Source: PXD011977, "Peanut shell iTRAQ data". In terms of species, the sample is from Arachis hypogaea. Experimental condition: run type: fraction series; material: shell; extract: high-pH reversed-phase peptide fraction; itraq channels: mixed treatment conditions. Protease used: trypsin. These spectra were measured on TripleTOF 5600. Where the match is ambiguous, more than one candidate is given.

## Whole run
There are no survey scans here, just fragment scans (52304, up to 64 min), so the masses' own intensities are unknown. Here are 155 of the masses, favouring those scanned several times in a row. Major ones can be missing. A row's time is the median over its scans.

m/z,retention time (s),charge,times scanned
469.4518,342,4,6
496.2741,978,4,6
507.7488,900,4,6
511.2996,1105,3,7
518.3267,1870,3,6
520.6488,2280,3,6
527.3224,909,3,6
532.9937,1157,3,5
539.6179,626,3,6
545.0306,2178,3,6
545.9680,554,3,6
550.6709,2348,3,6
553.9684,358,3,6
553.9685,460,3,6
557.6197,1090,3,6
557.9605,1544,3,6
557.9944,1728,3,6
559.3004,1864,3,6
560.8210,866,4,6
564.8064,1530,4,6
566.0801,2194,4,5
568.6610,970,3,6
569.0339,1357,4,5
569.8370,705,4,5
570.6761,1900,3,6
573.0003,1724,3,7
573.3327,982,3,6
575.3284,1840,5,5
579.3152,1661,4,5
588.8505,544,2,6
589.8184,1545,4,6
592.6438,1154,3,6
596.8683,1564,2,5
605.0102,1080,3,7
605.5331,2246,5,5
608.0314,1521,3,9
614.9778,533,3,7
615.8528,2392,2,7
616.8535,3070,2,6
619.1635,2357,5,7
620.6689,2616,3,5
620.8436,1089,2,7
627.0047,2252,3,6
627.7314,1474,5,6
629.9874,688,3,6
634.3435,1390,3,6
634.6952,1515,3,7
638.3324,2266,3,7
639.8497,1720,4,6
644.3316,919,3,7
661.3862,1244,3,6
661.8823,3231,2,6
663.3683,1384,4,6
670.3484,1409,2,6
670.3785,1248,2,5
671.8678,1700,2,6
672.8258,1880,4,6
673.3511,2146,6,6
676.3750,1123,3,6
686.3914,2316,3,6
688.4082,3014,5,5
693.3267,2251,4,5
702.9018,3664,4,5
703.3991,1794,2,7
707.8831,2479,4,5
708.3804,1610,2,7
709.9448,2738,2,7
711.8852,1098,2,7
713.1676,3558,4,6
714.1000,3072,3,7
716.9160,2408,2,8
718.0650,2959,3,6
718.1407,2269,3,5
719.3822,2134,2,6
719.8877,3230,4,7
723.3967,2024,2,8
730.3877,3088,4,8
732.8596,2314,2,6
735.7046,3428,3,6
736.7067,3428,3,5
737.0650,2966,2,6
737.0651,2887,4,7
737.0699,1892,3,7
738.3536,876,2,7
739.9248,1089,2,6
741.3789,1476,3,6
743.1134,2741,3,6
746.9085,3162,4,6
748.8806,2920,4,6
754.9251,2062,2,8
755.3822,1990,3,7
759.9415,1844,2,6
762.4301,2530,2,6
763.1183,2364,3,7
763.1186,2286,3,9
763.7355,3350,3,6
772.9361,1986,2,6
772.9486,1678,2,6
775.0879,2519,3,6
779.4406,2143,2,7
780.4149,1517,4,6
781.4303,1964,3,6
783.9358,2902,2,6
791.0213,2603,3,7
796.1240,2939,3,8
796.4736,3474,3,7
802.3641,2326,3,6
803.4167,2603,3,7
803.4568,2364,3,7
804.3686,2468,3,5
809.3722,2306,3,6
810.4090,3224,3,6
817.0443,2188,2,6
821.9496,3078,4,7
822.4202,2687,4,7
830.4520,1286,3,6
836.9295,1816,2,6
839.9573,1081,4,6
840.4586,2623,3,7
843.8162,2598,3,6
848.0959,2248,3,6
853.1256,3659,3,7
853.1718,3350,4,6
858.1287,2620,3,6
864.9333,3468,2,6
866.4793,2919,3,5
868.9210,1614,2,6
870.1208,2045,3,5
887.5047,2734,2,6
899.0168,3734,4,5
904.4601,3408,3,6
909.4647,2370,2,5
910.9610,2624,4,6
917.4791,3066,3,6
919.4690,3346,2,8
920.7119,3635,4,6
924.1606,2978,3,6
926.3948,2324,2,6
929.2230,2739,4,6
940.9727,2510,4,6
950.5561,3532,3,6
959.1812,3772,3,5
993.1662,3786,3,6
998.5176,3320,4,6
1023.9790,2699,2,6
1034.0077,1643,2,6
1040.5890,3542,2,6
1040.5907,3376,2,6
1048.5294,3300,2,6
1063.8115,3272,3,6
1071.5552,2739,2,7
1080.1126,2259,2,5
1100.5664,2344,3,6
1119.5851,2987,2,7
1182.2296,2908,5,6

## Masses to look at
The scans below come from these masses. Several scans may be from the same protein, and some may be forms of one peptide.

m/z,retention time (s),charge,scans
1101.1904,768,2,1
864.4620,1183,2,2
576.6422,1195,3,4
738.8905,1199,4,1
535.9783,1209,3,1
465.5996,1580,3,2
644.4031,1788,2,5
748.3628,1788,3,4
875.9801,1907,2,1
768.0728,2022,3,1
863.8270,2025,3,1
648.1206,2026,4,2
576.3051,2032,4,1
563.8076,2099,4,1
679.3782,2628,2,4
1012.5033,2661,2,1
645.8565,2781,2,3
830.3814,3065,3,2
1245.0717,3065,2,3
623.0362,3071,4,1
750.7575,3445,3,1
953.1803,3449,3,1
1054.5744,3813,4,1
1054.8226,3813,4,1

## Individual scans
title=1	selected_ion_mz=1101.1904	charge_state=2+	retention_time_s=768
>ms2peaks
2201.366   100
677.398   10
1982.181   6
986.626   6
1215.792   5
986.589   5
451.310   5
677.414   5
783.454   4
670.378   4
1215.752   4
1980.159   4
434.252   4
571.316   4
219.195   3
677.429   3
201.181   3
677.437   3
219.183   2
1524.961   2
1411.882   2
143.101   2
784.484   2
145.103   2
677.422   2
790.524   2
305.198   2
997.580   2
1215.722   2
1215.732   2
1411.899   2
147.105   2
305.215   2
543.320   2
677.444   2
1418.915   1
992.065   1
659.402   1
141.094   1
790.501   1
Proposed sequence: (itraq8)-EHVIK(itraq8)PVIPEK(itraq8)
Posterior probability: 99%
Protein: S-adenosylmethionine synthase (Ahy_B06g080772, A0A444YIX8)
Explained peaks:
434.25 → b1
451.31 → y1
543.32 → a2
571.32 → b2
659.40 → y3-H2O
670.38 → b3
677.41 → y3
783.45 → b4
790.50 → y4
986.63 → y6
1215.75 → b5
1411.88 → b7
1418.92 → y7
1524.96 → b8
2201.37 → prec

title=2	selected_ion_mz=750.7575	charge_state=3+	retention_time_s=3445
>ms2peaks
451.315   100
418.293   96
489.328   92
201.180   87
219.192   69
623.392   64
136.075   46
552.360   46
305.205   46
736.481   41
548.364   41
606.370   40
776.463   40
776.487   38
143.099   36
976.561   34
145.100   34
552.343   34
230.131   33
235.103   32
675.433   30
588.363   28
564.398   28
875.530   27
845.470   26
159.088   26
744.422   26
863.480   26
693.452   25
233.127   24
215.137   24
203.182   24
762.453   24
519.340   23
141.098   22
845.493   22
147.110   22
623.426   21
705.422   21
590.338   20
Proposed sequence: (itraq8)-LAWSTLFEN(deam)FLATK(itraq8)
Posterior probability: 85%
Could also be: anything else (15%)
Protein: 2-oxoglutarate dehydrogenase, mitochondrial (Ahy_A04g017206, A0A445DAD3)
Explained peaks:
159.09 → imm. W
418.29 → b1
451.32 → y1
489.33 → b2
552.36 → y2
606.37 → y3-NH3
623.39 → y3
736.48 → y4
744.42 → b4-H2O
762.45 → b4
845.49 → b5-H2O
863.48 → b5
976.56 → b6

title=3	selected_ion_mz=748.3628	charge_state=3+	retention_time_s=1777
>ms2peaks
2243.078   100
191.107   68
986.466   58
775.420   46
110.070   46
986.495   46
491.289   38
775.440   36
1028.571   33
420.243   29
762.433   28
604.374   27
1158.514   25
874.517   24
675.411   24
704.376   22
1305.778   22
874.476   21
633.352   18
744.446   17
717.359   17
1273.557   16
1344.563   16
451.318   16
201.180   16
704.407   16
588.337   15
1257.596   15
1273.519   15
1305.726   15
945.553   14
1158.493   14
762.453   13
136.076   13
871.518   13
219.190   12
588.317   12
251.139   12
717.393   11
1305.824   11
Proposed sequence: (itraq8)-WIASHADGN(deam)GPDEWLNR
Posterior probability: 99%
Protein: Alpha/beta hydrolase fold-3 domain-containing protein (Ahy_A10g049302, A0A445B6W4)
Explained peaks:
110.07 → imm. H
491.29 → b1
588.32 → y4
604.37 → b2
675.41 → b3
717.36 → y5
744.45 → b4-H2O
762.45 → b4
986.47 → y8
1158.51 → y10
1257.60 → b9
1273.56 → y11
1344.56 → y12
2243.08 → prec

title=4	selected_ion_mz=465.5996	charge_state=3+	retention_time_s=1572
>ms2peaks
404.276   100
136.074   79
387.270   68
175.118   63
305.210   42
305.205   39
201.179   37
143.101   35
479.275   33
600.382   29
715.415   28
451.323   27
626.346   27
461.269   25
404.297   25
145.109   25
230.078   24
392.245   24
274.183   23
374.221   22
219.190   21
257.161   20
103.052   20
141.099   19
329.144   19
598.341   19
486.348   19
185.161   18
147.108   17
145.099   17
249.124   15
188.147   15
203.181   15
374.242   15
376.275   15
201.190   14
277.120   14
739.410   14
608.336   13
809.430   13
Proposed sequence: (itraq8)-VFEDNVIVR
Posterior probability: 50%
Could also be: (itraq8)-VFEDNVLVR (50%)
Protein: 4-hydroxy-4-methyl-2-oxoglutarate aldolase (Ahy_B04g073672, A0A444ZR08)
Explained peaks for the first candidate:
175.12 → y1
257.16 → y2-NH3
274.18 → y2
305.21 → cleaved tag
329.14 → int(DNV)
387.27 → y3
404.28 → b1
486.35 → y4
600.38 → y5
715.42 → y6

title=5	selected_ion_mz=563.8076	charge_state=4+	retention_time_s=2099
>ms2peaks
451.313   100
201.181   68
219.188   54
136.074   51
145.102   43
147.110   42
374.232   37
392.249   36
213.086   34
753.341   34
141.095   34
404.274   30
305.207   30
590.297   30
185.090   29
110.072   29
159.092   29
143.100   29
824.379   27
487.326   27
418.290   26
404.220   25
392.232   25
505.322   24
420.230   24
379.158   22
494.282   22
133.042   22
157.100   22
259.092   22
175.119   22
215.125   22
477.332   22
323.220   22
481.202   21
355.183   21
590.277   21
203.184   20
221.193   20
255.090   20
Proposed sequence: unassigned

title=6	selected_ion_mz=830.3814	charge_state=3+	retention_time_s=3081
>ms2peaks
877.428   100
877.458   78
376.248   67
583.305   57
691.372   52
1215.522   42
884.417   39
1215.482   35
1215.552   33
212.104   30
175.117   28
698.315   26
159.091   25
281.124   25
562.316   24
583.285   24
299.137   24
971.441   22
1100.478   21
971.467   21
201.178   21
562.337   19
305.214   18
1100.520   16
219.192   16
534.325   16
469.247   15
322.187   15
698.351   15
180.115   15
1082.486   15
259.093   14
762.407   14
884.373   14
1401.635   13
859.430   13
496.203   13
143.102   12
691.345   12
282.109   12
Proposed sequence: (itraq8)-AWEADPNSVDESWDNFFR
Posterior probability: 99%
Protein: 2-oxoglutarate dehydrogenase, mitochondrial (Ahy_A04g017206, A0A445DAD3)
Explained peaks:
159.09 → imm. W
175.12 → y1
212.10 → int(PN)
281.12 → int(PNS-H2O)
299.14 → int(PNS)
305.21 → cleaved tag
322.19 → y2
376.25 → b1
469.25 → y3
534.33 → a2
562.34 → b2
583.31 → y4
691.37 → b3
698.32 → y5
762.41 → b4
859.43 → b5-H2O
877.43 → b5
884.42 → y6
971.44 → y7
1082.49 → y8-H2O
1100.48 → y8
1215.52 → y9

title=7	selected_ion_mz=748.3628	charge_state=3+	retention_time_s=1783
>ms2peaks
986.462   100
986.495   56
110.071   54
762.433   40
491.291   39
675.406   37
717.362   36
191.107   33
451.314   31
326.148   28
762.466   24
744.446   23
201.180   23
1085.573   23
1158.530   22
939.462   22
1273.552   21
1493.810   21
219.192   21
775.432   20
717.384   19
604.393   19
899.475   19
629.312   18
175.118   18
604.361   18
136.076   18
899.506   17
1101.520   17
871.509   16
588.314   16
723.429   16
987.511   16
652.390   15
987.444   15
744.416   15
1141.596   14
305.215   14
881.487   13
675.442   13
The same precursor as scan 3 and at about the same time. Shared peaks include scan 3's b1, b3, y4, y5, y8, y10 and y11.
Proposed sequence: (itraq8)-WIASHADGN(deam)GPDEWLNR
Posterior probability: 98%
Protein: Alpha/beta hydrolase fold-3 domain-containing protein (Ahy_A10g049302, A0A445B6W4)
Explained peaks:
110.07 → imm. H
175.12 → y1
491.29 → b1
588.31 → y4
629.31 → b9++
675.41 → b3
717.36 → y5
744.45 → b4-H2O
762.43 → b4
871.51 → a5
881.49 → b5-H2O
899.51 → b5
986.46 → y8
1085.57 → b7
1158.53 → y10
1273.55 → y11

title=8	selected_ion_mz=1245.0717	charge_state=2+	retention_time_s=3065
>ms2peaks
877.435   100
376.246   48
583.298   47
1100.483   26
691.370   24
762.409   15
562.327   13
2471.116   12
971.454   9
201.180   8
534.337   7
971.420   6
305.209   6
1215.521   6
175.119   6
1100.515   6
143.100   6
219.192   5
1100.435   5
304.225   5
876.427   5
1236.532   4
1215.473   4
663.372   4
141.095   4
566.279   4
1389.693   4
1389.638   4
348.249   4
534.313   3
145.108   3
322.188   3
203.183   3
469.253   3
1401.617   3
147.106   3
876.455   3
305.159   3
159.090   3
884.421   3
Same neutral mass as scan 6, in a different charge state and at about the same time. Shared peaks include that scan's y1, y2, y3, y4, y6, y7, y8 and y9.
Proposed sequence: (itraq8)-AWEADPNSVDESWDNFFR
Posterior probability: 99%
Protein: 2-oxoglutarate dehydrogenase, mitochondrial (Ahy_A04g017206, A0A445DAD3)
Explained peaks:
159.09 → imm. W
175.12 → y1
305.16 → y2-NH3
322.19 → y2
348.25 → a1
376.25 → b1
469.25 → y3
534.34 → a2
562.33 → b2
566.28 → y4-NH3
583.30 → y4
663.37 → a3
691.37 → b3
762.41 → b4
877.44 → b5
884.42 → y6
971.45 → y7
1100.48 → y8
1215.52 → y9
1236.53 → prec-NH3++
1389.64 → b10
1401.62 → y11

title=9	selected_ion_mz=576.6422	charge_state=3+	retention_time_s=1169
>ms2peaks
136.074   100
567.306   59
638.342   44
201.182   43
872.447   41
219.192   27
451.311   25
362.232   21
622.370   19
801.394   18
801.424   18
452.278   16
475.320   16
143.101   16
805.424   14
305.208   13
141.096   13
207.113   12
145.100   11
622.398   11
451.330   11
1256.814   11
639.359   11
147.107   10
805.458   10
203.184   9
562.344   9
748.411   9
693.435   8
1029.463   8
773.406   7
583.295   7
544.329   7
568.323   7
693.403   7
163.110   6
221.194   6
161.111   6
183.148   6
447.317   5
Proposed sequence: (itraq8)-FDAYAYAGNK(itraq8)
Posterior probability: 99%
Protein: Leucine-rich repeat-containing N-terminal plant-type domain-containing protein (Ahy_B03g062140, A0A444ZT69)
Explained peaks:
136.07 → imm. Y
305.21 → cleaved tag
451.31 → y1
452.28 → b1
567.31 → b2
622.37 → y3
638.34 → b3
693.40 → y4
773.41 → a4
801.39 → b4
872.45 → b5

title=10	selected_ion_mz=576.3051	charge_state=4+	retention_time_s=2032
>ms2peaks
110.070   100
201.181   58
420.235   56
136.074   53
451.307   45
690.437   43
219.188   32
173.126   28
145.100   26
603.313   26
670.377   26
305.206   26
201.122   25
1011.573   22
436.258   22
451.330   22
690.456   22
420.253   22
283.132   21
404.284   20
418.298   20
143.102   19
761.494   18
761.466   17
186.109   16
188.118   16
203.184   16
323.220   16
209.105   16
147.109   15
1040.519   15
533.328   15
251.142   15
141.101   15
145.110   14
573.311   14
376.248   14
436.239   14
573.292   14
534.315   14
Proposed sequence: (itraq8)-DIHIIDMDTIEVSNLNR
Posterior probability: 90%
Protein: SUMO-activating enzyme subunit (Ahy_B08g089835, A0A444XYY5)
Explained peaks:
110.07 → imm. H
420.24 → b1
533.33 → b2
603.31 → y5
670.38 → b3
1011.57 → b6

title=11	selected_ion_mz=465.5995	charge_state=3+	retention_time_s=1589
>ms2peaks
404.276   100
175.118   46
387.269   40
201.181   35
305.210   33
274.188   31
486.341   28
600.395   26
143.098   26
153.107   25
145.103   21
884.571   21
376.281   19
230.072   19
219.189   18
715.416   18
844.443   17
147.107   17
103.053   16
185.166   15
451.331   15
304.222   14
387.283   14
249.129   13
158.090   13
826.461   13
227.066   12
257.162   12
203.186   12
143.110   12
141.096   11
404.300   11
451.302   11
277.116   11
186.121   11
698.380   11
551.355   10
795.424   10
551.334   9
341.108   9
Proposed sequence: (itraq8)-VFEDNVIVR
Posterior probability: 50%
Could also be: (itraq8)-VFEDNVLVR (50%)
Protein: 4-hydroxy-4-methyl-2-oxoglutarate aldolase (Ahy_B04g073672, A0A444ZR08)
Explained peaks for the first candidate:
158.09 → y1-NH3
175.12 → y1
257.16 → y2-NH3
274.19 → y2
376.28 → a1
387.27 → y3
404.28 → b1
486.34 → y4
551.36 → b2
698.38 → y6-NH3
715.42 → y6
795.42 → b4
844.44 → y7

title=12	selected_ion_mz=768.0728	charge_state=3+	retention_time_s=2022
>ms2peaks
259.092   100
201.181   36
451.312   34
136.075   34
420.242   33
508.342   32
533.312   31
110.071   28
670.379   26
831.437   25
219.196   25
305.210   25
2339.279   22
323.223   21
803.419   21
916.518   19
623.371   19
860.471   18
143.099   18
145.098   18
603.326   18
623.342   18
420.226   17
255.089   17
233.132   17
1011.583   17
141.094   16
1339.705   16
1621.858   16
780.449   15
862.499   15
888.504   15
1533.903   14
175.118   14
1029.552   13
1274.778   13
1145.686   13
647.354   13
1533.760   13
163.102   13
Same neutral mass as scan 10, in a different charge state and at about the same time. The peaks in common include that scan's b1, b6 and y5.
Proposed sequence: (itraq8)-DIHIIDMDTIEVSNLNR
Posterior probability: 90%
Protein: SUMO-activating enzyme subunit (Ahy_B08g089835, A0A444XYY5)
Explained peaks:
110.07 → imm. H
175.12 → y1
420.24 → b1
603.33 → y5
831.44 → y7
1011.58 → b6

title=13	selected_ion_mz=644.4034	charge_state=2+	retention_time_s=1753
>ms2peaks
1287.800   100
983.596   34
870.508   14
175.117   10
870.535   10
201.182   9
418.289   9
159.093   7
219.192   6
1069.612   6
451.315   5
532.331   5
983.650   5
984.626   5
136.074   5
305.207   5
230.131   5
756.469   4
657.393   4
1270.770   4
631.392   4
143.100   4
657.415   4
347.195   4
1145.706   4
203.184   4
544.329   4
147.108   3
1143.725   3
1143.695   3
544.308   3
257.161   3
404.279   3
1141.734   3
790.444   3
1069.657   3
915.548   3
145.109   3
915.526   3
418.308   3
Proposed sequence: (itraq8)-LNVLGNVVR
Posterior probability: 99%
Protein: 2-oxoglutarate dehydrogenase, mitochondrial (Ahy_A04g017206, A0A445DAD3)
Explained peaks:
175.12 → y1
257.16 → y2-NH3
305.21 → cleaved tag
418.29 → b1
532.33 → b2
544.33 → y5
631.39 → b3
657.42 → y6
756.47 → y7
870.51 → y8
915.55 → b6
1287.80 → prec

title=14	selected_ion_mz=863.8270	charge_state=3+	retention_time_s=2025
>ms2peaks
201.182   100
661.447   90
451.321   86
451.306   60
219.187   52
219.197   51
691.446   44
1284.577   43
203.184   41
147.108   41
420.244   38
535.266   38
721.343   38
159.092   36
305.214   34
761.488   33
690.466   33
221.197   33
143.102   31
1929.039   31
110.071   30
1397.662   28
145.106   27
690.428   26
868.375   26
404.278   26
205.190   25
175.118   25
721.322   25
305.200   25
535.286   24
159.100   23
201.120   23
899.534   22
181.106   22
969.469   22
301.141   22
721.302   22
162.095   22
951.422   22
Proposed sequence: (itraq8)-DDADFTWEIVK(itraq8)PLK(itraq8)
Posterior probability: 99%
Protein: S-adenosylmethionine synthase (Ahy_B06g080772, A0A444YIX8)
Explained peaks:
159.09 → imm. W
305.21 → cleaved tag
420.24 → b1
451.32 → y1
535.27 → b2
661.45 → y3
721.32 → b4
951.42 → b6-H2O
969.47 → b6
1284.58 → b8
1397.66 → b9
1929.04 → b11

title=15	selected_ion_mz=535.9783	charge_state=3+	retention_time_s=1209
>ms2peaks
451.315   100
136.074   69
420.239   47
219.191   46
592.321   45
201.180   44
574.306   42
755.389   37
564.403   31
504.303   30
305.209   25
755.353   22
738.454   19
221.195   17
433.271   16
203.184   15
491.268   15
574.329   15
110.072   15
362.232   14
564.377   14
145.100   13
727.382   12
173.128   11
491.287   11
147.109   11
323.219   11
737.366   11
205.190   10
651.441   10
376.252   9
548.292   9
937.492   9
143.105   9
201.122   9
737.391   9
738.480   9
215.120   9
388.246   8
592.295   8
Proposed sequence: (itraq8)-DATYLSSLK(itraq8)
Posterior probability: 99%
Protein: dihydropyrimidinase (Ahy_A07g031496, A0A445C471)
Explained peaks:
136.07 → imm. Y
173.13 → int(LS-CO)
201.12 → int(LS)
305.21 → cleaved tag
420.24 → b1
451.32 → y1
491.27 → b2
564.40 → y2
574.31 → b3-H2O
592.32 → b3
651.44 → y3
737.37 → b4-H2O
738.45 → y4
755.39 → b4
937.49 → b6-H2O

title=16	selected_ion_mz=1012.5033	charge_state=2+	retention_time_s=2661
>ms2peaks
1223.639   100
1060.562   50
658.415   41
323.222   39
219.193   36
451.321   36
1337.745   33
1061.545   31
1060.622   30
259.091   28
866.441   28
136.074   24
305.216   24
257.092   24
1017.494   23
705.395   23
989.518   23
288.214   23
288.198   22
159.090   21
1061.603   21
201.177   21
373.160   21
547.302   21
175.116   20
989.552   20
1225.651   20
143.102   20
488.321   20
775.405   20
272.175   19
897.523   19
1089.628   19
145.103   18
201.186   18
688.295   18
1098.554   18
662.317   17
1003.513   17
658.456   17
Proposed sequence: ISDGEWLYADTDGILISR
Posterior probability: 90%
Protein: 4-hydroxy-4-methyl-2-oxoglutarate aldolase (Ahy_B04g073672, A0A444ZR08)
Explained peaks:
136.07 → imm. Y
159.09 → imm. W
175.12 → y1
488.32 → y4
658.42 → y6
688.30 → b6
989.52 → y9
1003.51 → prec-H2O++
1060.56 → y10
1223.64 → y11

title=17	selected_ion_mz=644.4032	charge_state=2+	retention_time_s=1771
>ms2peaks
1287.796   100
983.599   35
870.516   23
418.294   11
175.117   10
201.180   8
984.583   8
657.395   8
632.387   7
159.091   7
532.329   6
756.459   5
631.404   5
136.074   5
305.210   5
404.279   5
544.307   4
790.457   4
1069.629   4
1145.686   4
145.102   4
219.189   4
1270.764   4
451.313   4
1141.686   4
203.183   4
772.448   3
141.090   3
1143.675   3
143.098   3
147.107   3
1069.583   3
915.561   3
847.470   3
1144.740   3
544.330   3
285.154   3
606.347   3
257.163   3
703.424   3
Same precursor as scan 13 and at about the same time. Recurring here: scan 13's b1, b2, b3, b6, y1, y5, y7 and y8.
Proposed sequence: (itraq8)-LNVLGNVVR
Posterior probability: 99%
Protein: 2-oxoglutarate dehydrogenase, mitochondrial (Ahy_A04g017206, A0A445DAD3)
Explained peaks:
175.12 → y1
257.16 → y2-NH3
285.15 → int(LGN)
305.21 → cleaved tag
418.29 → b1
532.33 → b2
544.33 → y5
631.40 → b3
657.40 → y6
756.46 → y7
870.52 → y8
915.56 → b6
1287.80 → prec

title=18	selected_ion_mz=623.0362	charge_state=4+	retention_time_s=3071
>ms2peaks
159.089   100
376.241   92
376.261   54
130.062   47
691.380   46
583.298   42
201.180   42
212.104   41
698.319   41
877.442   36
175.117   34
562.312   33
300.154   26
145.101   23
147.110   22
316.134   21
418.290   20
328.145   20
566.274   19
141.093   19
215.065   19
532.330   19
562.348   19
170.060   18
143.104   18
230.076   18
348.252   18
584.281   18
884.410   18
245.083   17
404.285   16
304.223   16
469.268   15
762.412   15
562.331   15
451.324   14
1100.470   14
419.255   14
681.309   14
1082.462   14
Same neutral mass as scan 6, at another charge and at about the same time. The peaks in common include that scan's b3, b4, b5, y1, y4, y5, y6 and y8.
Proposed sequence: (itraq8)-AWEADPNSVDESWDNFFR
Posterior probability: 99%
Protein: 2-oxoglutarate dehydrogenase, mitochondrial (Ahy_A04g017206, A0A445DAD3)
Explained peaks:
159.09 → imm. W
175.12 → y1
348.25 → a1
562.33 → b2
566.27 → y4-NH3
583.30 → y4
681.31 → y5-NH3
691.38 → b3
698.32 → y5
762.41 → b4
877.44 → b5
884.41 → y6
1082.46 → y8-H2O
1100.47 → y8

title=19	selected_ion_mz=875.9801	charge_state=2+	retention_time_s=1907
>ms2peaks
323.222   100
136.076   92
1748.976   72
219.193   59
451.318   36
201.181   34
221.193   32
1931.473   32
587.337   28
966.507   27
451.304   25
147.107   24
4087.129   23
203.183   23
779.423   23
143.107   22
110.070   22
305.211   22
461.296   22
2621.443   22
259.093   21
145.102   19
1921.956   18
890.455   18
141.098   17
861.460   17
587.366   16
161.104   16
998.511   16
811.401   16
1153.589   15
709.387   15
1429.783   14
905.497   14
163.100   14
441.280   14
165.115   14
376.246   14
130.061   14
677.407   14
Proposed sequence: no reliable match

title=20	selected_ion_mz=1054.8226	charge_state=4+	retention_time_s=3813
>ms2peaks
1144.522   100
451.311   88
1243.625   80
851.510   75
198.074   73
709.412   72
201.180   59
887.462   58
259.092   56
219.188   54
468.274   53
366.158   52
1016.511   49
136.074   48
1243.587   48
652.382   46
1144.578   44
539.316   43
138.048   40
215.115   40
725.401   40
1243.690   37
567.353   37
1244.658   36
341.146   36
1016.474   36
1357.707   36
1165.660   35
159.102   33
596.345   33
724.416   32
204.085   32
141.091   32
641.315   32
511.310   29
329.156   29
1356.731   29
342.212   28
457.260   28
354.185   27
Proposed sequence: (itraq8)-YAGQYEQVLETQIAGVIIQATQLDINTVAAGGGSK(itraq8) isolated at M+1
Posterior probability: 80%
Could also be: anything else (20%)
Protein: 5-oxoprolinase (Ahy_B10g101217, A0A444WYV4), if the peptide is right
Explained peaks:
136.07 → imm. Y
451.31 → y1
468.27 → b1
511.31 → a2
539.32 → b2
596.35 → b3
652.38 → y4
709.41 → y5
851.51 → y7
887.46 → b5
1016.51 → b6
1144.58 → b7
1165.66 → y10
1243.63 → b8
1356.73 → b9

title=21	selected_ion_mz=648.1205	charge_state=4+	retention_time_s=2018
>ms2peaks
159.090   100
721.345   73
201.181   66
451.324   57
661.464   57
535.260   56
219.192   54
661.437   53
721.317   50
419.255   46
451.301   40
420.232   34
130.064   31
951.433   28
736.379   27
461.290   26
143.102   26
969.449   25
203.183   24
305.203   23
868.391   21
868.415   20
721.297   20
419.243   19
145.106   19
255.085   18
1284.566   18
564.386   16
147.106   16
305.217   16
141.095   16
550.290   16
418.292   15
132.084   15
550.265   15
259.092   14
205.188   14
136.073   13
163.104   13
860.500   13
The same neutral mass as scan 14, in a different charge state and at about the same time. The peaks in common include scan 14's b2, b4, b6, b8 and y1.
Proposed sequence: (itraq8)-DDADFTWEIVK(itraq8)PLK(itraq8)
Posterior probability: 99%
Protein: S-adenosylmethionine synthase (Ahy_B06g080772, A0A444YIX8)
Explained peaks:
159.09 → imm. W
420.23 → b1
451.32 → y1
535.26 → b2
661.46 → y3
721.32 → b4
868.39 → b5
951.43 → b6-H2O
969.45 → b6
1284.57 → b8

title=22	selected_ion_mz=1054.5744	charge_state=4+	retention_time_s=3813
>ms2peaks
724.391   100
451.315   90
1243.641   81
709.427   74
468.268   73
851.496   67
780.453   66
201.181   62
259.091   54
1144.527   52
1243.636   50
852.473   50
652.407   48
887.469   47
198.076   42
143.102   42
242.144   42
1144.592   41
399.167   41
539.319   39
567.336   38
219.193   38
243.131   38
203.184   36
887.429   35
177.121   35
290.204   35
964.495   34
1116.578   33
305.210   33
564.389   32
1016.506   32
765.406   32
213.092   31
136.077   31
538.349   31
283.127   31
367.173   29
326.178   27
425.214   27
Proposed sequence: (itraq8)-YAGQYEQVLETQIAGVIIQATQLDINTVAAGGGSK(itraq8)
Posterior probability: 90%
Protein: 5-oxoprolinase (Ahy_B10g101217, A0A444WYV4)
Explained peaks:
136.08 → imm. Y
451.32 → y1
468.27 → b1
538.35 → y2
539.32 → b2
652.41 → y4
709.43 → y5
724.39 → b4
780.45 → y6
851.50 → y7
887.47 → b5
1016.51 → b6
1243.64 → b8

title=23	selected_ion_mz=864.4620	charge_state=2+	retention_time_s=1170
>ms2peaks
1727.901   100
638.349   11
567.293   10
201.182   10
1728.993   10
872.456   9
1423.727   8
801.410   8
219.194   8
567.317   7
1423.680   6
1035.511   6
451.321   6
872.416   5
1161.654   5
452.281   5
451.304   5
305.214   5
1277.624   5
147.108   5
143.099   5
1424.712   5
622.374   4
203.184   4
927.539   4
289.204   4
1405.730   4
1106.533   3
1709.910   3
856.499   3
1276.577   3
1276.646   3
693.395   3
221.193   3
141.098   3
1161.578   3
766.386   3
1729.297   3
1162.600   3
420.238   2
Same neutral mass as scan 9, at another charge and at about the same time. Shared peaks include that scan's b1, b2, b3, b4, b5, y1 and y3.
Proposed sequence: (itraq8)-FDAYAYAGNK(itraq8)
Posterior probability: 99%
Protein: Leucine-rich repeat-containing N-terminal plant-type domain-containing protein (Ahy_B03g062140, A0A444ZT69)
Explained peaks:
305.21 → cleaved tag
420.24 → y5-NH3++
451.32 → y1
452.28 → b1
567.32 → b2
622.37 → y3
638.35 → b3
801.41 → b4
856.50 → y5
872.46 → b5
1035.51 → b6
1106.53 → b7
1276.65 → y9
1277.62 → b9

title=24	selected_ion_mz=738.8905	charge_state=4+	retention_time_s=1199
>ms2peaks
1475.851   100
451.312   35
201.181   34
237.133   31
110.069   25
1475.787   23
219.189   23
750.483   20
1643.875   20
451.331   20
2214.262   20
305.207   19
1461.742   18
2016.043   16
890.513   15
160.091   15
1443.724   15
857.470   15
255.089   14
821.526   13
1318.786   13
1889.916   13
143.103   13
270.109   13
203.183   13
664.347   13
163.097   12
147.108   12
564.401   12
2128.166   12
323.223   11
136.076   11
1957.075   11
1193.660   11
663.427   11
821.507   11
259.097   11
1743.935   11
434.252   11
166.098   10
Proposed sequence: VHTVLISTQHDETVTNDQIAADLK(itraq8)
Posterior probability: 90%
Protein: S-adenosylmethionine synthase (Ahy_B06g080772, A0A444YIX8)
Explained peaks:
110.07 → imm. H
237.13 → b2
451.31 → y1
564.40 → y2
663.43 → b6
821.51 → y5
1443.72 → b13-H2O
1461.74 → b13

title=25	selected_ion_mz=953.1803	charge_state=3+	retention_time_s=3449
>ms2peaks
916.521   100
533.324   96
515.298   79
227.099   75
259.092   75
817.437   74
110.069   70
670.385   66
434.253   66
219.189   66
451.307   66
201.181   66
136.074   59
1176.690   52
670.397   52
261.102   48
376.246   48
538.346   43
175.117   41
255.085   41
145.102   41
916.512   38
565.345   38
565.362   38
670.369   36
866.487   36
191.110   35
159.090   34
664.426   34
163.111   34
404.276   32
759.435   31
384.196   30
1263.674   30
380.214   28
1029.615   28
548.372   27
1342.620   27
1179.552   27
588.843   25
Proposed sequence: (itraq8)-EVHFVLFLPEIYDTWVNK(itraq8)
Posterior probability: 90%
Protein: Macro domain-containing protein (Ahy_B06g085344, A0A444YU81)
Explained peaks:
110.07 → imm. H
136.07 → imm. Y
159.09 → imm. W
434.25 → b1
515.30 → b6++
533.32 → b2
565.36 → y2
588.84 → b7++
664.43 → y3
670.39 → b3
817.44 → b4
916.52 → b5
1029.62 → b6
1176.69 → b7

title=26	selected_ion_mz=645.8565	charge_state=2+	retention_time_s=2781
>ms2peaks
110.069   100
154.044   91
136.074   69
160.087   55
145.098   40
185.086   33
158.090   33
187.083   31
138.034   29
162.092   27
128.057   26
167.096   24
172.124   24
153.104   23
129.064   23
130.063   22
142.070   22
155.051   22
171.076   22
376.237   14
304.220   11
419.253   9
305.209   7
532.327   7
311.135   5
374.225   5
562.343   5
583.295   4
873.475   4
Proposed sequence: unknown

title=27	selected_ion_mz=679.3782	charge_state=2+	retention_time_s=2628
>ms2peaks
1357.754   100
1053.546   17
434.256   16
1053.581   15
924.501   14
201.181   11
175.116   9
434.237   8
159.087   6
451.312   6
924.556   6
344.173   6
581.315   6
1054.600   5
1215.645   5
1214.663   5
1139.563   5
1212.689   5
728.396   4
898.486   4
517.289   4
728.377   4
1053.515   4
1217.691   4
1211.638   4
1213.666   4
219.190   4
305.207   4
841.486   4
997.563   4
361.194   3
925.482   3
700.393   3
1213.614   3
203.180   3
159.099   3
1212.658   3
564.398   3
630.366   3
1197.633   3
Proposed sequence: (itraq8)-EFFLGVWR
Posterior probability: 99%
Protein: 2-oxoglutarate dehydrogenase, mitochondrial (Ahy_A04g017206, A0A445DAD3)
Explained peaks:
159.09 → imm. W
175.12 → y1
305.21 → cleaved tag
344.17 → y2-NH3
361.19 → y2
434.26 → b1
517.29 → y4
581.32 → b2
630.37 → y5
700.39 → a3
728.40 → b3
841.49 → b4
898.49 → b5
924.50 → y7
997.56 → b6
1357.75 → prec

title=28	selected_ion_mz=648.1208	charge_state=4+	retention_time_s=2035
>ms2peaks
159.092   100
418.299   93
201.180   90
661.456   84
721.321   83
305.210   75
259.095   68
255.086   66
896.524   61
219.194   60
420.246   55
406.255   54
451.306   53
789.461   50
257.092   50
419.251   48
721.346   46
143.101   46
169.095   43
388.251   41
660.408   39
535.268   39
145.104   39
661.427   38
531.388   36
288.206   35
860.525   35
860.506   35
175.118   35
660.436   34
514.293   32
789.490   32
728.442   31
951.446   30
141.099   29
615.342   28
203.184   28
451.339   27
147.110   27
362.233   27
Same precursor as scan 21 and at about the same time. The peaks in common include that scan's b2, b4 and y3.
Proposed sequence: (itraq8)-DDADFTWEIVK(itraq8)PLK(itraq8)
Posterior probability: 90%
Protein: S-adenosylmethionine synthase (Ahy_B06g080772, A0A444YIX8)
Explained peaks:
159.09 → imm. W
305.21 → cleaved tag
420.25 → b1
535.27 → b2
661.46 → y3
721.32 → b4
951.45 → b6-H2O
Further peaks fit a co-eluting peptide: (itraq8)-LLEEAPSPALTPELR, 3+, precursor 647.37. Ions: y1 175.12, y5 615.34, b4 789.46, b5 860.51, y8 896.52

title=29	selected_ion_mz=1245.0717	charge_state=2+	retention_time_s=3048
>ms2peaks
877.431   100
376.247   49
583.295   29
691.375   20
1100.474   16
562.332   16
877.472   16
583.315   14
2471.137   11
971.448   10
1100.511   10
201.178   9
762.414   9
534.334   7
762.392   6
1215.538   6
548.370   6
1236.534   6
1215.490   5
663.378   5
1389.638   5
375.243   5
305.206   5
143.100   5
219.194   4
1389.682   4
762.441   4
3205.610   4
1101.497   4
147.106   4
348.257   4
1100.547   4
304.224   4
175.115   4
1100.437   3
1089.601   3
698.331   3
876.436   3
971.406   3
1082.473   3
The same precursor as scan 8 and at about the same time. Recurring here: that scan's b2, b3, b4, b5, b10, y4, y7 and y8.
Proposed sequence: (itraq8)-AWEADPNSVDESWDNFFR
Posterior probability: 99%
Protein: 2-oxoglutarate dehydrogenase, mitochondrial (Ahy_A04g017206, A0A445DAD3)
Explained peaks:
348.26 → a1
376.25 → b1
534.33 → a2
562.33 → b2
583.30 → y4
663.38 → a3
691.38 → b3
698.33 → y5
762.41 → b4
877.43 → b5
971.45 → y7
1082.47 → y8-H2O
1100.47 → y8
1215.49 → y9
1236.53 → prec-NH3++
1389.64 → b10

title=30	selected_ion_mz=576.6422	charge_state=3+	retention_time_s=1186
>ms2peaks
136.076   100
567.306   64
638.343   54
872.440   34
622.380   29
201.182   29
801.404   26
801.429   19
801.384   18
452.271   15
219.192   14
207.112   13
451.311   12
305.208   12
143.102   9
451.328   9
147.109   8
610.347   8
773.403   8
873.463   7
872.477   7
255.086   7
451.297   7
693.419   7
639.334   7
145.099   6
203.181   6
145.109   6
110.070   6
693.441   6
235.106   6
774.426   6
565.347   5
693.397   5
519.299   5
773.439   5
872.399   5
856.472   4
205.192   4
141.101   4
The same precursor as scan 9 and at about the same time. Recurring here: scan 9's b2, b3, b4, b5, y1, y3 and y4.
Proposed sequence: (itraq8)-FDAYAYAGNK(itraq8)
Posterior probability: 99%
Protein: Leucine-rich repeat-containing N-terminal plant-type domain-containing protein (Ahy_B03g062140, A0A444ZT69)
Explained peaks:
136.08 → imm. Y
207.11 → int(AY-CO)
235.11 → int(AY)
305.21 → cleaved tag
451.31 → y1
567.31 → b2
610.35 → a3
622.38 → y3
638.34 → b3
693.42 → y4
801.40 → b4
856.47 → y5
872.44 → b5

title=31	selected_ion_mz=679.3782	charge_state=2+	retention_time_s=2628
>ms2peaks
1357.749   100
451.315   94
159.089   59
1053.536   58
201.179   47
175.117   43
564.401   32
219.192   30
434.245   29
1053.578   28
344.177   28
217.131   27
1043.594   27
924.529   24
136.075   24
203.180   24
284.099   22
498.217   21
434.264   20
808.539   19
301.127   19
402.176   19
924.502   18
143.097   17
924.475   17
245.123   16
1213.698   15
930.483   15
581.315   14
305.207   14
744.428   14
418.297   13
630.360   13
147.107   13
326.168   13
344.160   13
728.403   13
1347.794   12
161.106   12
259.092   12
Same precursor as scan 27 and at about the same time. Shared peaks include that scan's b1, b2, b3, y1, y5 and y7.
Proposed sequence: (itraq8)-EFFLGVWR
Posterior probability: 98%
Protein: 2-oxoglutarate dehydrogenase, mitochondrial (Ahy_A04g017206, A0A445DAD3)
Explained peaks:
159.09 → imm. W
175.12 → y1
344.18 → y2-NH3
434.25 → b1
581.32 → b2
630.36 → y5
728.40 → b3
924.50 → y7
1357.75 → prec

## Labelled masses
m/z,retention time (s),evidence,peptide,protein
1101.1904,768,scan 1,(itraq8)-EHVIK(itraq8)PVIPEK(itraq8),S-adenosylmethionine synthase (A0A444YIX8)
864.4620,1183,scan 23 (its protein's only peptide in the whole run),(itraq8)-FDAYAYAGNK(itraq8),Leucine-rich repeat-containing N-terminal plant-type domain-containing protein (A0A444ZT69) (rests on one peptide)
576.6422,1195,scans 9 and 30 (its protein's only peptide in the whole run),(itraq8)-FDAYAYAGNK(itraq8),Leucine-rich repeat-containing N-terminal plant-type domain-containing protein (A0A444ZT69) (rests on one peptide)
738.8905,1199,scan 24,VHTVLISTQHDETVTNDQIAADLK(itraq8),S-adenosylmethionine synthase (A0A444YIX8)
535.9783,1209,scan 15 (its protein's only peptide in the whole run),(itraq8)-DATYLSSLK(itraq8),dihydropyrimidinase (A0A445C471) (rests on one peptide)
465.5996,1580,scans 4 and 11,(itraq8)-VFEDNVIVR (I or L uncertain),4-hydroxy-4-methyl-2-oxoglutarate aldolase (A0A444ZR08)
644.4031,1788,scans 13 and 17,(itraq8)-LNVLGNVVR,"2-oxoglutarate dehydrogenase, mitochondrial (A0A445DAD3)"
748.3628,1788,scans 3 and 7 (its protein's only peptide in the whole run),(itraq8)-WIASHADGN(deam)GPDEWLNR,Alpha/beta hydrolase fold-3 domain-containing protein (A0A445B6W4) (rests on one peptide)
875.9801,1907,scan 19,unassigned,-
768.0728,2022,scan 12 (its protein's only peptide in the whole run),(itraq8)-DIHIIDMDTIEVSNLNR,SUMO-activating enzyme subunit (A0A444XYY5) (rests on one peptide)
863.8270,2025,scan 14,(itraq8)-DDADFTWEIVK(itraq8)PLK(itraq8),S-adenosylmethionine synthase (A0A444YIX8)
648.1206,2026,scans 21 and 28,(itraq8)-DDADFTWEIVK(itraq8)PLK(itraq8),S-adenosylmethionine synthase (A0A444YIX8)
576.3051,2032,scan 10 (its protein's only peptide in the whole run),(itraq8)-DIHIIDMDTIEVSNLNR,SUMO-activating enzyme subunit (A0A444XYY5) (rests on one peptide)
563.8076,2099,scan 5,unassigned,-
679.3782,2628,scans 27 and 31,(itraq8)-EFFLGVWR,"2-oxoglutarate dehydrogenase, mitochondrial (A0A445DAD3)"
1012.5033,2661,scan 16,ISDGEWLYADTDGILISR,4-hydroxy-4-methyl-2-oxoglutarate aldolase (A0A444ZR08)
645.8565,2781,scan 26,unassigned,-
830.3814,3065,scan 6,(itraq8)-AWEADPNSVDESWDNFFR,"2-oxoglutarate dehydrogenase, mitochondrial (A0A445DAD3)"
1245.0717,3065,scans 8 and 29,(itraq8)-AWEADPNSVDESWDNFFR,"2-oxoglutarate dehydrogenase, mitochondrial (A0A445DAD3)"
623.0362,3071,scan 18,(itraq8)-AWEADPNSVDESWDNFFR,"2-oxoglutarate dehydrogenase, mitochondrial (A0A445DAD3)"
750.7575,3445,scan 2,(itraq8)-LAWSTLFEN(deam)FLATK(itraq8),"2-oxoglutarate dehydrogenase, mitochondrial (A0A445DAD3)"
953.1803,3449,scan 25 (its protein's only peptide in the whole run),(itraq8)-EVHFVLFLPEIYDTWVNK(itraq8),Macro domain-containing protein (A0A444YU81) (rests on one peptide)
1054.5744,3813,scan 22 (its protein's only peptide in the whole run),(itraq8)-YAGQYEQVLETQIAGVIIQATQLDINTVAAGGGSK(itraq8),5-oxoprolinase (A0A444WYV4) (rests on one peptide)
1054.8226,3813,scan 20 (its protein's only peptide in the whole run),(itraq8)-YAGQYEQVLETQIAGVIIQATQLDINTVAAGGGSK(itraq8) isolated at M+1 (uncertain),"5-oxoprolinase (A0A444WYV4), if the peptide is right (rests on one peptide)"

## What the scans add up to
- Scans 1, 14, 21, 24 and 28: 3 peptides of S-adenosylmethionine synthase (Ahy_B06g080772, A0A444YIX8). These scans cover residues 190-224 and 375-388 of its 394 residues.
- Scans 2, 6, 8, 13, 17, 18, 27, 29 and 31: 4 peptides of 2-oxoglutarate dehydrogenase, mitochondrial (Ahy_A04g017206, A0A445DAD3). These scans cover residues 90-107, 176-183, 252-265 and 309-317 of its 1051 residues.
- Scans 4, 11 and 16: 2 peptides of 4-hydroxy-4-methyl-2-oxoglutarate aldolase (Ahy_B04g073672, A0A444ZR08). These scans cover residues 47-55 and 144-161 of its 166 residues.